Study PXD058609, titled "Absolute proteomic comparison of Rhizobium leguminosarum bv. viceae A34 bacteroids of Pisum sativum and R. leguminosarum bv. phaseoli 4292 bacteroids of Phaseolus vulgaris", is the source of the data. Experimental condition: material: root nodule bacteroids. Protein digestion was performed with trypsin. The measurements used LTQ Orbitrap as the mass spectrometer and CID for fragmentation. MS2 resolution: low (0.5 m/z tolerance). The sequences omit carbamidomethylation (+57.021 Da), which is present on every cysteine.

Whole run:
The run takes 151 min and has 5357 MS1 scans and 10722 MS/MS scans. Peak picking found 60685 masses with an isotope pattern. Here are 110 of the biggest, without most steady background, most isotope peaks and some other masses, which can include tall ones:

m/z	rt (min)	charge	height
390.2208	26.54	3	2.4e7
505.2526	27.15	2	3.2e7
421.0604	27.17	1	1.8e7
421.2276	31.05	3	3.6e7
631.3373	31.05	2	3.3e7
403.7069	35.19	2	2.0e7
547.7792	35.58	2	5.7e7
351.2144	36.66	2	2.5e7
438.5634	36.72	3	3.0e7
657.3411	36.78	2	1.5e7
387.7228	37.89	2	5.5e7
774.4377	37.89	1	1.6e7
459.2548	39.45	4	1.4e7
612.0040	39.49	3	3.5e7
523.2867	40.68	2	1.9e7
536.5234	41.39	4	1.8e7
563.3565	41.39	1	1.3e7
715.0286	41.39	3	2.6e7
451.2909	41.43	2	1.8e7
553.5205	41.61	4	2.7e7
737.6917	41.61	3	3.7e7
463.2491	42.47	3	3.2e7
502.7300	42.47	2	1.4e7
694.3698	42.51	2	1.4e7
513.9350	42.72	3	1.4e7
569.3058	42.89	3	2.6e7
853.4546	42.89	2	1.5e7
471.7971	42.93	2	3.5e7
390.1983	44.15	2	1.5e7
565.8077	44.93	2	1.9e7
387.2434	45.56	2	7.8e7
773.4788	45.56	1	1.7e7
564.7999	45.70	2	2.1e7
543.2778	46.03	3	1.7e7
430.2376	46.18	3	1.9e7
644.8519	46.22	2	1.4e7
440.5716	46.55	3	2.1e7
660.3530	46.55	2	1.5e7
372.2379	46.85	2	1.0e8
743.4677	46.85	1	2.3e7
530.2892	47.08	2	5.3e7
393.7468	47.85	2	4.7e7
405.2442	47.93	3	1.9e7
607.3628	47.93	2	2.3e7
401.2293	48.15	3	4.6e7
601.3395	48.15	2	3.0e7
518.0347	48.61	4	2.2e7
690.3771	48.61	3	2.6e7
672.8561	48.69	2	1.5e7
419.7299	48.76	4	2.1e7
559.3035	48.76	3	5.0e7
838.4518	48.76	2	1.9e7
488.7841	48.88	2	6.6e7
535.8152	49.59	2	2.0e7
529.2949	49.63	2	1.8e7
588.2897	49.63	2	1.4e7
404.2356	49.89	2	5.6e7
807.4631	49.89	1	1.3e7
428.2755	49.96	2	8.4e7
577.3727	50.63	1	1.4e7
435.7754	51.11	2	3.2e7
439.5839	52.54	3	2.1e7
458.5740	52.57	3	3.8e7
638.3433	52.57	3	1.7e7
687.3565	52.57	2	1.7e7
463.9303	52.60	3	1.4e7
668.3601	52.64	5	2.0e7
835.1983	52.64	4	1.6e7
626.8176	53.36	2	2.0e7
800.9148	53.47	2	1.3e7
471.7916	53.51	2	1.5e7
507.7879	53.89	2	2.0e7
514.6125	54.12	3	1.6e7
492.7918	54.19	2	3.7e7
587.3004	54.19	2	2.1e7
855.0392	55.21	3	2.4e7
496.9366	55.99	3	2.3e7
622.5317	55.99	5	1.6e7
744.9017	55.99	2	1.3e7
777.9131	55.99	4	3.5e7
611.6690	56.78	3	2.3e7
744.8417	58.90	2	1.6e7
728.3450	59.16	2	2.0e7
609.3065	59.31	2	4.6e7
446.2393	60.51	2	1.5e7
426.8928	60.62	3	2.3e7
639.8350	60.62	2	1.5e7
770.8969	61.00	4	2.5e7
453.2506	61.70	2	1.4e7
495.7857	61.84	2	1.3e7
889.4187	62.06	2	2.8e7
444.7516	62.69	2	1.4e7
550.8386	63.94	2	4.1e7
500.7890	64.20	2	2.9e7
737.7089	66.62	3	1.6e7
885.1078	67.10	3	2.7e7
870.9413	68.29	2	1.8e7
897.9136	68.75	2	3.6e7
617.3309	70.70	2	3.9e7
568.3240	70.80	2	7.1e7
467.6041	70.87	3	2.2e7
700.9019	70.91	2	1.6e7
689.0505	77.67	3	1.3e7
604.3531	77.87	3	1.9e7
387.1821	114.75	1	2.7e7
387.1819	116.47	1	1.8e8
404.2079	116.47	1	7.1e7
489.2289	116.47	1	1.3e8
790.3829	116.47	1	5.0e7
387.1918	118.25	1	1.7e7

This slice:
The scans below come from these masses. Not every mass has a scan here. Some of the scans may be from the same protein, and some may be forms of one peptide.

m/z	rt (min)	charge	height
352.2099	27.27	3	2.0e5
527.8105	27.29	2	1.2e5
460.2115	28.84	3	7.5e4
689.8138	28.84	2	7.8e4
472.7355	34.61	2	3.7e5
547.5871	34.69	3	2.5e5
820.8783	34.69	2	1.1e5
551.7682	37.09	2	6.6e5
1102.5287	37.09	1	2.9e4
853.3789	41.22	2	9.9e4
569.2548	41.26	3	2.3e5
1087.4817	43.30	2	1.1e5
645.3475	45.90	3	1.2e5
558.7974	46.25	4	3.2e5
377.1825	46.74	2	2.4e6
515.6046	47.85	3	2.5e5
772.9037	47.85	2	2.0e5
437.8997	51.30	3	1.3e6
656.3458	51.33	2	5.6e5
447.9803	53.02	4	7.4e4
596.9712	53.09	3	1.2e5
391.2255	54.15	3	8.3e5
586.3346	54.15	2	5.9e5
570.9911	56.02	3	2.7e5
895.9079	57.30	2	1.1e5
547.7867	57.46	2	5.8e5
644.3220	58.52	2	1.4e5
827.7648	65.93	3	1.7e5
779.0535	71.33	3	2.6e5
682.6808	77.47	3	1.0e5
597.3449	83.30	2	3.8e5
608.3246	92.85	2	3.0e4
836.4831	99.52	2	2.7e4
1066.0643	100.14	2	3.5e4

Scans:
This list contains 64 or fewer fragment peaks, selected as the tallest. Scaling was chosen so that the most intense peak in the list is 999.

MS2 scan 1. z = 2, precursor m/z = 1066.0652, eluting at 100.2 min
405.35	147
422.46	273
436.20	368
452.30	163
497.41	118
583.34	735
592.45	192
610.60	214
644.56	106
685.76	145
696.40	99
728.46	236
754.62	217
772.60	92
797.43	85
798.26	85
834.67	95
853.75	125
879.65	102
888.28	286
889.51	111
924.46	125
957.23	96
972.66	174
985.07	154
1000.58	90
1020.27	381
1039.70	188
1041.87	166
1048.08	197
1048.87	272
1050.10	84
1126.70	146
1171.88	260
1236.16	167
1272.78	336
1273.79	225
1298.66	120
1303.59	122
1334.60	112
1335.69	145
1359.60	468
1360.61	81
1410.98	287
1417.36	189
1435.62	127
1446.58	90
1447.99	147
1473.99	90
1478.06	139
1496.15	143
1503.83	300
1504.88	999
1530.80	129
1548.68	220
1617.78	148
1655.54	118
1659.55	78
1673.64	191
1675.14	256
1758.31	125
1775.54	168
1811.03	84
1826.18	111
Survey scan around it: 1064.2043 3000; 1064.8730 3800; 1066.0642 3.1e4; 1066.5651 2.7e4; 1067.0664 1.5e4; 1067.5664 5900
Peak labels:
y_4	436.20
y_5 +F	583.34
y_6 +L	696.40
y_7 +T	797.43
y_10 +NFL	1171.88
y_11 +T	1272.78
y_12 +S	1359.60
y_13 +S	1446.58
y_14 +G	1503.83
y_16 +GL	1673.64
y_17^2+ +T	888.28
b_9	772.60
b_14	1334.60
b_15 +T	1435.62
b_16 +L	1548.68
b_6-H2O	497.41
b_16-H2O	1530.80
y_11 isotope	1273.79
y_12 isotope	1360.61
Peptide: SLGVTGLGSSTNFLTLFMASK, probability 99%

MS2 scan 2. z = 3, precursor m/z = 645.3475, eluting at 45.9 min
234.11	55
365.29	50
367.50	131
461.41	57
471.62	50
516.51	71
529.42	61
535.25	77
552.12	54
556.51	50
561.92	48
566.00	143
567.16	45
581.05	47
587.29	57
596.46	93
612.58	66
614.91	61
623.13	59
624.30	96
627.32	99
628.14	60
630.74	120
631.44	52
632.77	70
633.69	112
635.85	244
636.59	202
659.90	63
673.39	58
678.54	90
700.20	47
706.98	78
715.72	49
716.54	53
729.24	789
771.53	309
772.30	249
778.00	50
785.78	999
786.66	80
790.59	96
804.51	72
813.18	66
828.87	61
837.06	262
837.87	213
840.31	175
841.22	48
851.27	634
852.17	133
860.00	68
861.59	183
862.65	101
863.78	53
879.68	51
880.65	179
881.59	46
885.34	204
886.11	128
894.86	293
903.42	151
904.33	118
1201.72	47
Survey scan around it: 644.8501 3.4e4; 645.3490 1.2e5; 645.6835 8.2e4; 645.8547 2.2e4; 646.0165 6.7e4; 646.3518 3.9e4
Peak labels:
y_2 +SK	234.11
y_3 +M	365.29
y_5 +GL	535.25
y_6 +T	636.59
y_8 +PA	804.51
y_13	1201.72
y_17^2+	840.31
b_6^2+	367.50
b_11^2+	566.00
b_15^2+	729.24
b_16^2+ +L	785.78
b_17^2+ +M	851.27
b_18^2+ +S	894.86
Peptide: VRYTGRPAAASPATGLMSK, probability 99%

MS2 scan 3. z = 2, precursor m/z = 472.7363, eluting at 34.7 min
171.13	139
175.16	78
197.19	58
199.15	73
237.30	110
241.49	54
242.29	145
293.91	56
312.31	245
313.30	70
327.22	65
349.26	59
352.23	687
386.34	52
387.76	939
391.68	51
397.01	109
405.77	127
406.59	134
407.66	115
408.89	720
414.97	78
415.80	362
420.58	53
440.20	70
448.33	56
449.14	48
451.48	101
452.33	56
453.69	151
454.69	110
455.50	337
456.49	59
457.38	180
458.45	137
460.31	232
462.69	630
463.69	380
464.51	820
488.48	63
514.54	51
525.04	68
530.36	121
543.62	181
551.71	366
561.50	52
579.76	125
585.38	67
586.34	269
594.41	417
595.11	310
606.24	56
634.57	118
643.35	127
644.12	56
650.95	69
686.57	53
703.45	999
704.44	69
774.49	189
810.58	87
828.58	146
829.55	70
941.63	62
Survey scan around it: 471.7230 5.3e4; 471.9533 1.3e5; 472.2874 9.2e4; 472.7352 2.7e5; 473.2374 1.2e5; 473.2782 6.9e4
Peak labels:
y_1 +R	175.16
y_5	606.24
y_6 +P	703.45
y_6^2+	352.23
y_7 +A	774.49
y_7^2+	387.76
b_2 +VA	171.13
b_3 +A	242.29
y_6 isotope	704.44
Peptide: VAAPGENMR, probability 95%

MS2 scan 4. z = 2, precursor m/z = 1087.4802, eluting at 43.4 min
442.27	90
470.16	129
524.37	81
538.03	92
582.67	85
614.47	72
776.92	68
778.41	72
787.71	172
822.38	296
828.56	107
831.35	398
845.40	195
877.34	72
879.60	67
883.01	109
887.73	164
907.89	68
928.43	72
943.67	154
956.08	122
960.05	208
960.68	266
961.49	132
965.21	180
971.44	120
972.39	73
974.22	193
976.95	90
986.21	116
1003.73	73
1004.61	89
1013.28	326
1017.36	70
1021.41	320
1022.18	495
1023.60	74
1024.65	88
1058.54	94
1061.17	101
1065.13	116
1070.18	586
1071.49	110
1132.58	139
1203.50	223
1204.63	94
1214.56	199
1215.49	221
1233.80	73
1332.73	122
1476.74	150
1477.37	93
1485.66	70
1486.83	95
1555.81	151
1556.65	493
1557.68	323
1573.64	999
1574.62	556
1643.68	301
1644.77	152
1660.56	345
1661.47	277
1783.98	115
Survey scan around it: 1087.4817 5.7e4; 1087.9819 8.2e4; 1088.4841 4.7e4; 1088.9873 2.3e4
Peak labels:
y_8	845.40
y_11 +GDD	1132.58
y_12 +A	1203.50
y_13 +E	1332.73
y_15 +GS	1476.74
y_16 +P	1573.64
y_16^2+	787.71
y_17 +S	1660.56
y_17^2+	831.35
y_18^2+ +I	887.73
b_10	971.44
b_13 +AGD	1214.56
b_15 +DR	1485.66
b_21^2+	1021.41
y_10-NH3	1058.54
y_16-NH3	1556.65
y_16-H2O^2+	778.41
y_17-NH3	1643.68
a_12	1071.49
b_10 isotope	972.39
y_12 isotope	1204.63
y_16-NH3 isotope	1557.68
y_16 isotope	1574.62
y_17-NH3 isotope	1644.77
y_17 isotope	1661.47
Peptide: LDGDISPGSEAGDDRPAESTAN, probability 99%

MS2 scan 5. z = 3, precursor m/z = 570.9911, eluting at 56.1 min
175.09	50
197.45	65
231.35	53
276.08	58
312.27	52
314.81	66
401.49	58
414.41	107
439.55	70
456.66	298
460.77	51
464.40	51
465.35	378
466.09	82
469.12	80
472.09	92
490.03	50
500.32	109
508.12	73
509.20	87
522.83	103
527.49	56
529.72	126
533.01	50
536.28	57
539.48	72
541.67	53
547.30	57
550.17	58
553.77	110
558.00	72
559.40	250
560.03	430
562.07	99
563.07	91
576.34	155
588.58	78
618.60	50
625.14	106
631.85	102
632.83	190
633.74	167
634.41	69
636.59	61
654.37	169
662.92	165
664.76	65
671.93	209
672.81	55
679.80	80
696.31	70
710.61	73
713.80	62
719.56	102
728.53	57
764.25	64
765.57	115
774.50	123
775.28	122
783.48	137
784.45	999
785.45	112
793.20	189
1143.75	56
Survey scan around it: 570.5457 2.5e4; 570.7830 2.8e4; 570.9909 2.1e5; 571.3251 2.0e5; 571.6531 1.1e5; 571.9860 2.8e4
Peak labels: no assignments
Peptide: no confident match

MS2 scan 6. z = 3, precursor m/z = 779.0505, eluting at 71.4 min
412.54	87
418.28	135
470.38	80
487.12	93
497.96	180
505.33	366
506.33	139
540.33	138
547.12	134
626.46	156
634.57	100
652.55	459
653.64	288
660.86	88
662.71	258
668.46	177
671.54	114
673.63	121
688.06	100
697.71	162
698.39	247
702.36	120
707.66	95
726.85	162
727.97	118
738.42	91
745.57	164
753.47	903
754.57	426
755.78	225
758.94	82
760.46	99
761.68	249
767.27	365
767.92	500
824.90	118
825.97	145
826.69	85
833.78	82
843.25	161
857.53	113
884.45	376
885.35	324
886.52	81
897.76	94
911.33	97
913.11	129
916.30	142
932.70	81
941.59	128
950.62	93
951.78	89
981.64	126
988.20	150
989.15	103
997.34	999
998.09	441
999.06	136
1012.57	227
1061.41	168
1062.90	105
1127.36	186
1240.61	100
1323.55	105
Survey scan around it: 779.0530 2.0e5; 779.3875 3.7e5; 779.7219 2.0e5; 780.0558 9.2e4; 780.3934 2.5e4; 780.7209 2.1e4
Peak labels:
y_4	418.28
y_5 +S	505.33
y_6 +F	652.55
y_7 +T	753.47
y_8 +M	884.45
y_9 +Q	1012.57
y_11 +LD	1240.61
y_18^2+	997.34
y_19^2+ +K	1061.41
b_5	626.46
b_8 +EGE	941.59
b_12^2+	662.71
b_16^2+	916.30
b_6-NH3	738.42
b_17-H2O^2+	950.62
y_5 isotope	506.33
y_7 isotope	754.57
Peptide: LTKPWEGEGPLDQMTFSTAAR, probability 99%

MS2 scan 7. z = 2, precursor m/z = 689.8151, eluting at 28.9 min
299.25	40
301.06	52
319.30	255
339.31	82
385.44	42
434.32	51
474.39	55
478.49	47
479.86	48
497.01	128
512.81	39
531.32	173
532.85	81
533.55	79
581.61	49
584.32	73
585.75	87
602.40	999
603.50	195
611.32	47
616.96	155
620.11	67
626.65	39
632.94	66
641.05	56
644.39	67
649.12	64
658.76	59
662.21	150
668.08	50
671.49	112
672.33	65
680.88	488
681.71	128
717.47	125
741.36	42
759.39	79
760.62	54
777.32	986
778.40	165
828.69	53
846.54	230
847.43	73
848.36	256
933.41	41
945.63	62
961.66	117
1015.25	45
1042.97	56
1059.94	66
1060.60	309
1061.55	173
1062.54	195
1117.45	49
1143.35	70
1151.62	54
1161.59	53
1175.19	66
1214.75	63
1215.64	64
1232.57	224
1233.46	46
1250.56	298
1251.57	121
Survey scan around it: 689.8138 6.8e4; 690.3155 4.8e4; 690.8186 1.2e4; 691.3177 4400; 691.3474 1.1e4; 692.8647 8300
Peak labels:
y_3 +TAK	319.30
y_4 +D	434.32
y_5 +P	531.32
y_6 +A	602.40
y_7 +D	717.47
y_8 +E	846.54
y_9 +D	961.66
y_10 +T	1062.54
y_12 +GM	1250.56
b_6	662.21
b_7 +D	777.32
b_8 +A	848.36
b_9 +P	945.63
b_10 +D	1060.60
b_11 +T	1161.59
b_12 +A	1232.57
y_6-H2O	584.32
b_3-H2O	299.25
b_6-H2O	644.39
b_7-H2O	759.39
b_12-NH3	1215.64
b_12^2+ or y_12-H2O^2+	616.96
precursor-H2O^2+	680.88
y_6 isotope	603.50
b_7 isotope	778.40
y_8 isotope	847.43
b_10 isotope	1061.55
b_12 isotope	1233.46
y_12 isotope	1251.57
Peptide: KGMTDEDAPDTAK, probability 99%

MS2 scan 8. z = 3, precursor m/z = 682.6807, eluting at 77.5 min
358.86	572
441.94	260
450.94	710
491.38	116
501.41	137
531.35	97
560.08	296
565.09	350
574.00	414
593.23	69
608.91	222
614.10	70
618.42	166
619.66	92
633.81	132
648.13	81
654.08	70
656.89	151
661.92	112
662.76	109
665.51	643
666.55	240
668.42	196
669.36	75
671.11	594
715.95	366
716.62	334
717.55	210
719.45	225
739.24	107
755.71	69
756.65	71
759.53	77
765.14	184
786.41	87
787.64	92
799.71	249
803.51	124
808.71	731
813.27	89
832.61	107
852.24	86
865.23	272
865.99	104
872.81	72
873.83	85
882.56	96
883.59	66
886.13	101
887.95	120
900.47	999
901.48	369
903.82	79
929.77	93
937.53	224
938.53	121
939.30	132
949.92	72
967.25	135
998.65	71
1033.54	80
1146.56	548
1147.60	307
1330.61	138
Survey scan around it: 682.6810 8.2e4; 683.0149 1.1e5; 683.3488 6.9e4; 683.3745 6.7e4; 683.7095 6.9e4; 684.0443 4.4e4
Peak labels:
y_4	491.38
y_6 +PQ	716.62
y_6^2+	358.86
y_7 +S	803.51
y_8 +P	900.47
y_8^2+	450.94
y_9^2+ +T	501.41
y_13^2+	765.14
y_14^2+ +S	808.71
y_15^2+ +L	865.23
y_17^2+ +GF	967.25
b_6	665.51
b_10	1146.56
b_10^2+	574.00
b_12 +PS	1330.61
b_16^2+	886.13
y_7-NH3	786.41
b_10-H2O^2+	565.09
b_12-H2O^2+	656.89
b_6 isotope	666.55
y_8 isotope	901.48
b_10 isotope	1147.60
Peptide: IGFLSFGHWTPSPQSQTR, probability 99%

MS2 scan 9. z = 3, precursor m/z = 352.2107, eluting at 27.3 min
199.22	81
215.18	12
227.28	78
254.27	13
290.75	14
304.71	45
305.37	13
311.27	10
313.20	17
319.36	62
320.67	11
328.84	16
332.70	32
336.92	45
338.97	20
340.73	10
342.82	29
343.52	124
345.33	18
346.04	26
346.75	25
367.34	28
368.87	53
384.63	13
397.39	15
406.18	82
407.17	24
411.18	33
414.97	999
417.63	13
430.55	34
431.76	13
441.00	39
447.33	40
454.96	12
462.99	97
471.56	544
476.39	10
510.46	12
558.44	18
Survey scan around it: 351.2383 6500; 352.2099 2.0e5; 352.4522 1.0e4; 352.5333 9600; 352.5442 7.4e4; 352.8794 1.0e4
Peak labels:
y_3 +GSR	319.36
y_4 +Q	447.33
y_6^2+ +PQ	336.92
y_7^2+ +R	414.97
y_8^2+ +L	471.56
b_2 +IL	227.28
b_5^2+ +RPQ	304.71
b_6^2+ +Q	368.87
b_8^2+ +GS	441.00
a_2	199.22
y_7-H2O^2+ or y_7-NH3^2+	406.18
Peptide: ILRPQQGSR, probability 99%

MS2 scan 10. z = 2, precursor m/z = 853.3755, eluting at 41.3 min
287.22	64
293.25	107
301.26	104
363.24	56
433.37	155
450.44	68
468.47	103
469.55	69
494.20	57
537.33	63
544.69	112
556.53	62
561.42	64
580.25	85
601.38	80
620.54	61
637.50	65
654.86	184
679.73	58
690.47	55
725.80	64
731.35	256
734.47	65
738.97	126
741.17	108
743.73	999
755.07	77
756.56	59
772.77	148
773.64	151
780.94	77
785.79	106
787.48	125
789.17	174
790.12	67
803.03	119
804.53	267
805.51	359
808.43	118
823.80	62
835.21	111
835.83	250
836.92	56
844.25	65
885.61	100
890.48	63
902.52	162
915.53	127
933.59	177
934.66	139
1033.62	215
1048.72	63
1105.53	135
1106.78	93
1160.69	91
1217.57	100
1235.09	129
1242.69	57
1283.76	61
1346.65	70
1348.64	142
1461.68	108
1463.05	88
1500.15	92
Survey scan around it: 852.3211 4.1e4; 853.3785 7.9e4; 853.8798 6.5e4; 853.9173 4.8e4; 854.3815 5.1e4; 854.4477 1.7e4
Peak labels:
y_5	620.54
y_7 +PS	804.53
y_8 +E	933.59
y_9 +D	1048.72
y_10 +G	1105.53
y_12 +NE	1348.64
y_13^2+ +H	743.73
b_5	601.38
b_8 +GDE	902.52
y_6-NH3	690.47
y_7-NH3	787.48
y_8-H2O	915.53
y_11-NH3	1217.57
y_13-H2O^2+	734.47
Peptide: YGHNEGDEPSFTQPK, probability 99%

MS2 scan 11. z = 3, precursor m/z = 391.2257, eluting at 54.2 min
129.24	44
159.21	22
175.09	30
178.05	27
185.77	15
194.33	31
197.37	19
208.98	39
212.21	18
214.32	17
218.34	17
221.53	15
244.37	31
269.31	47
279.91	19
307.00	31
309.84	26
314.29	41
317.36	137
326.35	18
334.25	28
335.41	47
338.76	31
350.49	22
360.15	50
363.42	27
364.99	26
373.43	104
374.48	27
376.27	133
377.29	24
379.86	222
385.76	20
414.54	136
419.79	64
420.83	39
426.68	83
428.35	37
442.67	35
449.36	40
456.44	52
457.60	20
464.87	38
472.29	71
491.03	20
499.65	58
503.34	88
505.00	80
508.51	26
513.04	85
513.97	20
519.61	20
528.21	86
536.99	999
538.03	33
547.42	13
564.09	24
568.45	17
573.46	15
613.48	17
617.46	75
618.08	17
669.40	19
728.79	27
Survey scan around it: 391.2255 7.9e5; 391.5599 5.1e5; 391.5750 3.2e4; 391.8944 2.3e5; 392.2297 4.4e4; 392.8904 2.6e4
Peak labels:
y_3 +GLK	317.36
y_4 +W	503.34
y_5 +N	617.46
y_8^2+ +RIE	508.51
y_9^2+ +G	536.99
b_6^2+	335.41
b_7^2+ +W	428.35
y_9-H2O^2+ or y_9-NH3^2+	528.21
Peptide: VGRIENWGLK, probability 95%

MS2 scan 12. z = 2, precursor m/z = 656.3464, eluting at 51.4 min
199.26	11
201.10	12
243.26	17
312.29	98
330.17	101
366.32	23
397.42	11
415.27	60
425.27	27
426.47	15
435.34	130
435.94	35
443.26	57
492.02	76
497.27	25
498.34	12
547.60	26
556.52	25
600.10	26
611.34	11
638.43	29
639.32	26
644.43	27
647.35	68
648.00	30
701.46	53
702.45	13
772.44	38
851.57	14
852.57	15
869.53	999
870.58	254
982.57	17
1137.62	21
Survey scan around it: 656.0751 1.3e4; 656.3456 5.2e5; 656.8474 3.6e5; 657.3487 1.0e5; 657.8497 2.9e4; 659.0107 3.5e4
Peak labels:
y_4	497.27
y_5 +F	644.43
y_6 +G	701.46
y_7 +A	772.44
y_8 +P	869.53
y_8^2+	435.34
y_9^2+ +I	492.02
y_10^2+ +E	556.52
y_11^2+ +S	600.10
b_3 +LSE	330.17
b_4 +I	443.26
b_6 +PA	611.34
b_11	1137.62
y_3-NH3	366.32
b_4-H2O	425.27
a_4	415.27
y_2 or b_3-H2O	312.29
precursor-H2O^2+	647.35
y_6 isotope	702.45
y_8 isotope	870.58
Peptide: LSEIPAGFNAHR, probability 99%

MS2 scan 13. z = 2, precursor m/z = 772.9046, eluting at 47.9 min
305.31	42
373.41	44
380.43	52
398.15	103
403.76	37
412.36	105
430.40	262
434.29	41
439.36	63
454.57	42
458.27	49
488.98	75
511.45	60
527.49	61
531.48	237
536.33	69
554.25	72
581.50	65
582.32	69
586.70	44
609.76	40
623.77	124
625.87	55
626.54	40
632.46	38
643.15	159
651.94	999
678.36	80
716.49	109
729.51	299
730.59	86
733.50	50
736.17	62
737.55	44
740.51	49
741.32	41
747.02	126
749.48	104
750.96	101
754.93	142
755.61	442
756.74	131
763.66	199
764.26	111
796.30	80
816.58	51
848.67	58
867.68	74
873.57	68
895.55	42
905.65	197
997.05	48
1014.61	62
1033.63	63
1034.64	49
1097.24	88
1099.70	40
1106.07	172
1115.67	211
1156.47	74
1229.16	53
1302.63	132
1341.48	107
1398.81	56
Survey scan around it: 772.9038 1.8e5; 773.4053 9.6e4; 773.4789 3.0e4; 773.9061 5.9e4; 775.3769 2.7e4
Peak labels:
y_4	430.40
y_5 +T	531.48
y_6 +F	678.36
y_7 +A	749.48
y_8 +V	848.67
y_9 +G	905.65
y_10 +K	1033.63
y_12^2+ +PD	623.77
y_13 +G	1302.63
y_13^2+	651.94
y_14^2+ +E	716.49
b_8	796.30
b_9 +A	867.68
b_10 +F	1014.61
b_11 +T	1115.67
b_14 +PEG	1398.81
y_4-H2O	412.36
y_13-H2O^2+	643.15
precursor-H2O^2+	764.26
y_10 isotope	1034.64
Peptide: IEGPDKGVAFTPEGK, probability 99%

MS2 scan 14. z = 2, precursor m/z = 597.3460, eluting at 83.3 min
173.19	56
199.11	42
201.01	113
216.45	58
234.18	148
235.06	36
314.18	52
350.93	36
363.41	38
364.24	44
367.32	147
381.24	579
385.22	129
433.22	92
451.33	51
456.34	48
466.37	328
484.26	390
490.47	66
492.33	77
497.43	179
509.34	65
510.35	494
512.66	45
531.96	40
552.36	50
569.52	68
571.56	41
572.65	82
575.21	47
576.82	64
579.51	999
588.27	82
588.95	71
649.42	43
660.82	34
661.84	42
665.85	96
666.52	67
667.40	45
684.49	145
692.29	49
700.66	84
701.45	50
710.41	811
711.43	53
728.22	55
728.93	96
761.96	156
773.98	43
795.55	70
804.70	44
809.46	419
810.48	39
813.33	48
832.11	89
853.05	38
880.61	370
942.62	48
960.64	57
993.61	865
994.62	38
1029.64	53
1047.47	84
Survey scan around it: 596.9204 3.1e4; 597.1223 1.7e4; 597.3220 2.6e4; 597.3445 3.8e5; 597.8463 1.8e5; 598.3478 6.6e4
Peak labels:
y_2 +SK	234.18
y_3 +F	381.24
y_4 +E	510.35
y_6 +LS	710.41
y_7 +V	809.46
y_8 +A	880.61
y_9 +L	993.61
y_9^2+	497.43
b_2 +TV	201.01
b_3 +L	314.18
b_4 +A	385.22
b_5 +V	484.26
b_7 +LS	684.49
b_9 +EF	960.64
b_10 +S	1047.47
y_3-NH3	364.24
y_4-H2O	492.33
b_4-H2O	367.32
b_5-H2O	466.37
b_6-H2O	579.51
b_7-H2O	666.52
b_8-H2O	795.55
b_9-H2O	942.62
b_10-H2O	1029.64
a_2	173.19
a_5	456.34
precursor-H2O^2+	588.27
y_6 isotope	711.43
y_7 isotope	810.48
y_9 isotope	994.62
Peptide: TVLAVLSEFSK, probability 98%

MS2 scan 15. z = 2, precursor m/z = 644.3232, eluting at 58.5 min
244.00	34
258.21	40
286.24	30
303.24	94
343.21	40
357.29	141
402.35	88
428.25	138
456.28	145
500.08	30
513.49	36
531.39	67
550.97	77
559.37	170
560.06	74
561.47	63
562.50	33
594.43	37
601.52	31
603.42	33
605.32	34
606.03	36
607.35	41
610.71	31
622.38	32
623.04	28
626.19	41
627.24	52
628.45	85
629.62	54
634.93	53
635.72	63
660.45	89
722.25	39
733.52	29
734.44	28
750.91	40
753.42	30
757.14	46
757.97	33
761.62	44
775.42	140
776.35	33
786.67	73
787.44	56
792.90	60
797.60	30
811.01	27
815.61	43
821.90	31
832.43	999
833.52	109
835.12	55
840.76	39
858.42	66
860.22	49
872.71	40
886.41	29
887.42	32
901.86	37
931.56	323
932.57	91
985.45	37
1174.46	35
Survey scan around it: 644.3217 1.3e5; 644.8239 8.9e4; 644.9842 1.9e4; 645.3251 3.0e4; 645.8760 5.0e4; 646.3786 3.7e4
Peak labels:
y_3 +GAR	303.24
y_4 +V	402.35
y_5 +E	531.39
y_6 +E	660.45
y_7 +D	775.42
y_8 +G	832.43
y_9 +V	931.56
y_10^2+ +W	559.37
b_3 +IGW	357.29
b_4 +V	456.28
b_6 +GD	628.45
b_8 +EE	886.41
y_3-NH3	286.24
a_4	428.25
y_7 isotope	776.35
y_8 isotope	833.52
y_9 isotope	932.57
Peptide: IGWVGDEEVGAR, probability 99%

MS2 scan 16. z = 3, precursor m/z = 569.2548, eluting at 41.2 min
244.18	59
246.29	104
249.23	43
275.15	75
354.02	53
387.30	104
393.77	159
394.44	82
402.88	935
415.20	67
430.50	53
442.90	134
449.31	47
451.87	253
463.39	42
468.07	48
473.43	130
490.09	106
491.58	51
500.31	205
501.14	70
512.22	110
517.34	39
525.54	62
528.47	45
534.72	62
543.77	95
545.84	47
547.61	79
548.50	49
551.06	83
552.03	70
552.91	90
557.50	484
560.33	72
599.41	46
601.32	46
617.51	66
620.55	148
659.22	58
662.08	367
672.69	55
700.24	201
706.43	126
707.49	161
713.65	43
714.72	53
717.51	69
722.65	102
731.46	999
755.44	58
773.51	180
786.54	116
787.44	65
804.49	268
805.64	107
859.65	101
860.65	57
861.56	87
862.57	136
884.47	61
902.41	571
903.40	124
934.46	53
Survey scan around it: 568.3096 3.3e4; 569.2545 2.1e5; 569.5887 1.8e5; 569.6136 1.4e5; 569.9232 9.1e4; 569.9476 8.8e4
The same neutral mass as scan 10, at another charge and at about the same time. Shared peaks include that scan's b_5, b_8, y_5 and y_7.
Peak labels:
y_2 +PK	244.18
y_4 +TQ	473.43
y_5 +F	620.55
y_6 +S	707.49
y_7 +P	804.49
y_7^2+	402.88
b_5	601.32
b_7 +GD	773.51
b_7^2+	387.30
b_8 +E	902.41
b_8^2+	451.87
b_9^2+ +P	500.31
b_10^2+ +S	543.77
b_11^2+ +F	617.51
y_7-H2O	786.54
b_8-H2O	884.47
b_8-H2O^2+	442.90
y_7-H2O isotope	787.44
y_7 isotope	805.64
b_8 isotope	903.40
Peptide: YGHNEGDEPSFTQPK, probability 99%

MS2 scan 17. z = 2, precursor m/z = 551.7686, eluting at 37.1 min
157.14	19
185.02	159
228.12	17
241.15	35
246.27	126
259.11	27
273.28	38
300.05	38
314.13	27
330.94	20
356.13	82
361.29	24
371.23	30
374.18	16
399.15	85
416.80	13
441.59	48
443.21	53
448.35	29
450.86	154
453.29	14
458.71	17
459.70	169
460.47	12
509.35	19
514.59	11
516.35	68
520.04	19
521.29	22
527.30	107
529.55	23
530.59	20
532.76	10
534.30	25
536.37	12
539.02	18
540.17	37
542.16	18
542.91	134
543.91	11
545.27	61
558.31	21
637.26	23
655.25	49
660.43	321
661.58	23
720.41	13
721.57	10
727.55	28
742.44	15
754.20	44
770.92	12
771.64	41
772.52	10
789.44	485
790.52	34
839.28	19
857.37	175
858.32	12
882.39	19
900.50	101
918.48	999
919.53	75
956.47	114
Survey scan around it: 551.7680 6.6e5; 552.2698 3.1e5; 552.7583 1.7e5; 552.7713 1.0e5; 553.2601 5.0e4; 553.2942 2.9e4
Peak labels:
y_2 +VK	246.27
y_3 +D	361.29
y_4 +S	448.35
y_5 +P	545.27
y_5^2+	273.28
y_6 +D	660.43
y_6^2+	330.94
y_7 +E	789.44
y_8 +E	918.48
y_8^2+	459.70
y_9^2+ +L	516.35
b_2 +AL	185.02
b_3 +E	314.13
b_4 +E	443.21
b_5 +D	558.31
b_6 +P	655.25
b_8 +SD	857.37
b_9 +V	956.47
y_5-H2O	527.30
y_8-H2O	900.50
y_8-H2O^2+	450.86
b_5-H2O	540.17
b_6-H2O	637.26
precursor-H2O^2+	542.91
y_6 isotope	661.58
y_7 isotope	790.52
b_8 isotope	858.32
y_8 isotope	919.53
Peptide: ALEEDPSDVK, probability 99%

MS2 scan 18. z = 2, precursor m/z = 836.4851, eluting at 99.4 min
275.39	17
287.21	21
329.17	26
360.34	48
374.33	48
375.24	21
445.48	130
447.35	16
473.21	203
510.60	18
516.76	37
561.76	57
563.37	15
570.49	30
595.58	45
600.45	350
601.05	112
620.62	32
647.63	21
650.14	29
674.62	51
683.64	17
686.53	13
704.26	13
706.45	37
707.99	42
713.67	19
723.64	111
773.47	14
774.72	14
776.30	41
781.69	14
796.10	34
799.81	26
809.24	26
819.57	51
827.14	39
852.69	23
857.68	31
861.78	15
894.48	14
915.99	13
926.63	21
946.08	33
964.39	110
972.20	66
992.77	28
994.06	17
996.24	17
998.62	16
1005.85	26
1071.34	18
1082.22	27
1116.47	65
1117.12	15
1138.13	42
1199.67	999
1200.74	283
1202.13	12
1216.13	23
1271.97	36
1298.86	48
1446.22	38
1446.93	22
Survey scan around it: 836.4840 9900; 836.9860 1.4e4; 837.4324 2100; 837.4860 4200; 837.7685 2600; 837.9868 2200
Peak labels:
y_6	674.62
y_9 +SML	1005.85
y_11 +PP	1199.67
y_11^2+	600.45
y_12 +V	1298.86
y_12^2+	650.14
y_13^2+ +F	723.64
b_3 +ILF	374.33
b_4 +V	473.21
b_5 +P	570.49
b_12	1271.97
a_4	445.48
a_8	857.68
y_11 isotope	1200.74
Peptide: ILFVPPSMLASDLLR, probability 99%

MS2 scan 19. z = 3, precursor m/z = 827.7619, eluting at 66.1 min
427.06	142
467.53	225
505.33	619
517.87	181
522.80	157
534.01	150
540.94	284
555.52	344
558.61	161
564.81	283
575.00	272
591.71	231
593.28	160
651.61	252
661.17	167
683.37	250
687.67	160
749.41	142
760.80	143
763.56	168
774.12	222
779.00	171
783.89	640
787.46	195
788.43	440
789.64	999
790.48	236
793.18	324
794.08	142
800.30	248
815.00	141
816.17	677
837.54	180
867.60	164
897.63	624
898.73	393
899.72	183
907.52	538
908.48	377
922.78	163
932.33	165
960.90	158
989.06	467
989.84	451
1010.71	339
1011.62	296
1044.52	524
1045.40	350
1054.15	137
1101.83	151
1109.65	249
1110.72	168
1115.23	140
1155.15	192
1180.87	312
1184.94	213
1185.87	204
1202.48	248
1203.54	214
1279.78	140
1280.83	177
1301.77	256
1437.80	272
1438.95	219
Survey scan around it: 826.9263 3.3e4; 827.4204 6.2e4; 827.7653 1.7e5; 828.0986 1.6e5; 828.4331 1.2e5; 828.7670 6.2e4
Peak labels:
y_4	505.33
y_6 +ED	749.41
y_8 +AS	907.52
y_9 +H	1044.52
y_9^2+	522.80
y_10^2+ +A	558.61
y_11 +S	1202.48
y_12 +V	1301.77
y_12^2+	651.61
y_15^2+ +LVA	793.18
b_7	683.37
b_9 +VD	897.63
b_10 +L	1010.71
b_11 +V	1109.65
b_12 +A	1180.87
b_13 +V	1279.78
b_15 +SA	1437.80
b_16^2+ +H	788.43
b_20^2+	989.06
b_19-H2O^2+	922.78
b_5 or b_11^2+	555.52
b_23^3+ or y_15-H2O^2+	783.89
b_9 isotope	898.73
y_8 isotope	908.48
y_9 isotope	1045.40
b_11 isotope	1110.72
y_11 isotope	1203.54
b_15 isotope	1438.95
Peptide: RLLATGAVDLVAVSAHASEDQSRD, probability 99%

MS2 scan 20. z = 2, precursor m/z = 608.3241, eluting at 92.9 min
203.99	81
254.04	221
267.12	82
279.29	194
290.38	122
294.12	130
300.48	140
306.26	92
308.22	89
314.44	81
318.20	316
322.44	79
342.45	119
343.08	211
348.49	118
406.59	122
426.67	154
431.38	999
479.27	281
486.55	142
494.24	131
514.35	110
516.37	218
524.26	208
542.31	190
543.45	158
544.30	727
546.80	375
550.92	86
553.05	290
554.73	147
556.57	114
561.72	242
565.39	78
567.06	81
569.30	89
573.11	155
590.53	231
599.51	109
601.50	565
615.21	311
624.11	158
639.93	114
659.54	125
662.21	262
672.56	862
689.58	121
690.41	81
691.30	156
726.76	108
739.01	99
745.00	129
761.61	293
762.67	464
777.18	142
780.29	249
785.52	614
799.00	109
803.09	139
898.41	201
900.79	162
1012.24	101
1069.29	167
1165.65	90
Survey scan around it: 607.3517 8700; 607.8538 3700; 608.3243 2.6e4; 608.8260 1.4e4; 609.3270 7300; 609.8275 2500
Peak labels:
y_4	318.20
y_5 +L	431.38
y_7 +GL	601.50
y_8 +A	672.56
y_9 +L	785.52
y_10 +D	900.79
y_12^2+ +GF	553.05
b_6	615.21
b_9 +GLL	898.41
a_5	516.37
b_5 or y_6	544.30
precursor-H2O^2+	599.51
Peptide: [Gln->pyro-Glu]-QGFDLAGLLGGGK, probability 99%

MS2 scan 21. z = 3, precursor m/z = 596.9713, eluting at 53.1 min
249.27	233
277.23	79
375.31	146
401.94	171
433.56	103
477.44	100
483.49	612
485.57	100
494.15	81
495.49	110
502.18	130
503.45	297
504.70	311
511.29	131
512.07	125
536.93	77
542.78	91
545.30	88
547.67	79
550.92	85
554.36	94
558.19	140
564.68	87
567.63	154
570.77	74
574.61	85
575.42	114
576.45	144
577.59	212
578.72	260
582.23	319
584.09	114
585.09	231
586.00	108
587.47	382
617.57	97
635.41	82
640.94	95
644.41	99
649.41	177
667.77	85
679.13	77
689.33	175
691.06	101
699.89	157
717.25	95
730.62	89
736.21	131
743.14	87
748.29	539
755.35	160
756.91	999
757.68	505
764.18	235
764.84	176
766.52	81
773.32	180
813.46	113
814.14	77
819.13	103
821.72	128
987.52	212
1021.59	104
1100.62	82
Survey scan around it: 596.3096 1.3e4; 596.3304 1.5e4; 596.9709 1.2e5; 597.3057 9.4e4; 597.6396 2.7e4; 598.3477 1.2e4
Peak labels:
y_3 +MPK	375.31
y_4 +K	503.45
y_6 +AD	689.33
y_7^2+ +I	401.94
y_9^2+ +AE	502.18
y_12^2+ +HSA	649.41
y_12^3+	433.56
y_13^2+ +T	699.89
y_14^2+ +N	756.91
b_2 +YI	277.23
b_9	987.52
b_10 +I	1100.62
b_10^2+	550.92
b_14^2+	773.32
a_2	249.27
Peptide: YINTHSAAEIADKMPK, probability 99%

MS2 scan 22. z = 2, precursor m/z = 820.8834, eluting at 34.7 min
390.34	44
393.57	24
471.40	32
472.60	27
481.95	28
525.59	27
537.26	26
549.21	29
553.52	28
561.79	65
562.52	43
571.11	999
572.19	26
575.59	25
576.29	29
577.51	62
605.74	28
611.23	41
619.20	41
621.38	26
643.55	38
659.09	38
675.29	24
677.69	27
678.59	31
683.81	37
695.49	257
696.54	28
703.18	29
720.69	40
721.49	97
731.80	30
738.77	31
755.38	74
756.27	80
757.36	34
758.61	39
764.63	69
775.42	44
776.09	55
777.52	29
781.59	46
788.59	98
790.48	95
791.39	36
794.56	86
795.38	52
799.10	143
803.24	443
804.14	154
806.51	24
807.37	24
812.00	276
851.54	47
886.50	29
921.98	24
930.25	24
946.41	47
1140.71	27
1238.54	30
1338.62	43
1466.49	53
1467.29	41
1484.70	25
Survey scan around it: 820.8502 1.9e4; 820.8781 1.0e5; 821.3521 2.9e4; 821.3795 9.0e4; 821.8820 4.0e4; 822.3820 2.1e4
Peak labels:
y_3 +SQR	390.34
y_4 +F	537.26
y_6 +GT	695.49
y_7 +R	851.54
y_9 +CE	1140.71
y_9^2+	571.11
b_7	790.48
b_8 +R	946.41
b_12	1338.62
y_5-NH3	621.38
y_10-NH3	1238.54
precursor-H2O^2+	812.00
y_6 isotope	696.54
b_7 isotope	791.39
Peptide: LSGQDCERGTFSQR, probability 90%

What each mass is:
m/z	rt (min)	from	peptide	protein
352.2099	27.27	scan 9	ILRPQQGSR	CBS domain-containing protein (A0A444I264)
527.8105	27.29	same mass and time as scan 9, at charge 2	ILRPQQGSR	CBS domain-containing protein (A0A444I264)
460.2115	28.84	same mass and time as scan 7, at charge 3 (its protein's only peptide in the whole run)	KGMTDEDAPDTAK	tatA (rests on one peptide)
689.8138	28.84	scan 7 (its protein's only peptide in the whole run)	KGMTDEDAPDTAK	tatA (rests on one peptide)
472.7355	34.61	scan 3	VAAPGENMR	Zn-dependent hydrolase (A0A179BPB6)
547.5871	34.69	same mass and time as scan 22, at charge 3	LSGQDCERGTFSQR	2-oxoglutarate dehydrogenase E1 component (A0A2Z4YGA7)
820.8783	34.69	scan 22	LSGQDCERGTFSQR	2-oxoglutarate dehydrogenase E1 component (A0A2Z4YGA7)
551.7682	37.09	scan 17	ALEEDPSDVK	2-oxoglutarate dehydrogenase E1 component (A0A2Z4YGA7)
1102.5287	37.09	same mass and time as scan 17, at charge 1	ALEEDPSDVK	2-oxoglutarate dehydrogenase E1 component (A0A2Z4YGA7)
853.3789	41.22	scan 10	YGHNEGDEPSFTQPK	2-oxoglutarate dehydrogenase E1 component (A0A2Z4YGA7)
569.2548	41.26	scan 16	YGHNEGDEPSFTQPK	2-oxoglutarate dehydrogenase E1 component (A0A2Z4YGA7)
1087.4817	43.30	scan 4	LDGDISPGSEAGDDRPAESTAN	CBS domain-containing protein (A0A444I264)
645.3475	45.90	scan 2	VRYTGRPAAASPATGLMSK	2-oxoglutarate dehydrogenase E1 component (A0A2Z4YGA7)
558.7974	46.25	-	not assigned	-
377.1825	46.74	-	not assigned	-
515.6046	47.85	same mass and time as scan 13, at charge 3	IEGPDKGVAFTPEGK	2-oxoglutarate dehydrogenase E1 component (A0A2Z4YGA7)
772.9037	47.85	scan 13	IEGPDKGVAFTPEGK	2-oxoglutarate dehydrogenase E1 component (A0A2Z4YGA7)
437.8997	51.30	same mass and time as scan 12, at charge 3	LSEIPAGFNAHR	2-oxoglutarate dehydrogenase E1 component (A0A2Z4YGA7)
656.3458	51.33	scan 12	LSEIPAGFNAHR	2-oxoglutarate dehydrogenase E1 component (A0A2Z4YGA7)
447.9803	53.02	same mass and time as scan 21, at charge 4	YINTHSAAEIADKMPK	NMT1/THI5 like family protein (A0A2Z4YR95)
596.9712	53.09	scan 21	YINTHSAAEIADKMPK	NMT1/THI5 like family protein (A0A2Z4YR95)
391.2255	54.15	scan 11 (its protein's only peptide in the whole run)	VGRIENWGLK	rpsF (rests on one peptide)
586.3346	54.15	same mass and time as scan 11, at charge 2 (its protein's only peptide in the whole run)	VGRIENWGLK	rpsF (rests on one peptide)
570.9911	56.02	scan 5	not assigned	-
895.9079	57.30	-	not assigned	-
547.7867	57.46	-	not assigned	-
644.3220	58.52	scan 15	IGWVGDEEVGAR	Zn-dependent hydrolase (A0A179BPB6)
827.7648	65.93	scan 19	RLLATGAVDLVAVSAHASEDQSRD	Uncharacterized protein (A0A2K9Z5S7)
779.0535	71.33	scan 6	LTKPWEGEGPLDQMTFSTAAR	Uncharacterized protein (A0A2K9Z5S7)
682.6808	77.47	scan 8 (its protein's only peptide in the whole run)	IGFLSFGHWTPSPQSQTR	Alkane 1-monooxygenase (A0A179BQ28) (rests on one peptide)
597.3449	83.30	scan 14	TVLAVLSEFSK	NMT1/THI5 like family protein (A0A2Z4YR95)
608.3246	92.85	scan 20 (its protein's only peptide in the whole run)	[Gln->pyro-Glu]-QGFDLAGLLGGGK	Molybdate ABC transporter, periplasmic molybdate-binding protein (A0A2Z4YJQ4) (rests on one peptide)
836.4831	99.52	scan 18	ILFVPPSMLASDLLR	CBS domain-containing protein (A0A444I264)
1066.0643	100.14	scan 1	SLGVTGLGSSTNFLTLFMASK	NMT1/THI5 like family protein (A0A2Z4YR95)

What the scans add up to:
- Scans 1, 14 and 21: 3 peptides of NMT1/THI5 like family protein (DLJ82_5202, A0A2Z4YR95). These scans cover residues 137-157, 256-271 and 305-315 of its 337 residues.
- Scans 2, 10, 12, 13, 16, 17 and 22: 6 peptides of 2-oxoglutarate dehydrogenase E1 component (DLJ82_2677, A0A2Z4YGA7). These scans cover residues 81-90, 252-266, 535-549, 643-654, 695-708 and 994-1012 of its 1027 residues.
- Scans 3 and 15: 2 peptides of Zn-dependent hydrolase (A4U53_24305, A0A179BPB6). These scans cover residues 2-10 and 175-186 of its 417 residues.
- Scans 4, 9 and 18: 3 peptides of CBS domain-containing protein (ELH90_00095, A0A444I264). These scans cover residues 44-52, 206-220 and 360-381 of its 381 residues.
- Scans 6 and 19: 2 peptides of Uncharacterized protein (CUJ84_Chr003243, A0A2K9Z5S7). These scans cover residues 75-95 and 104-127 of its 127 residues.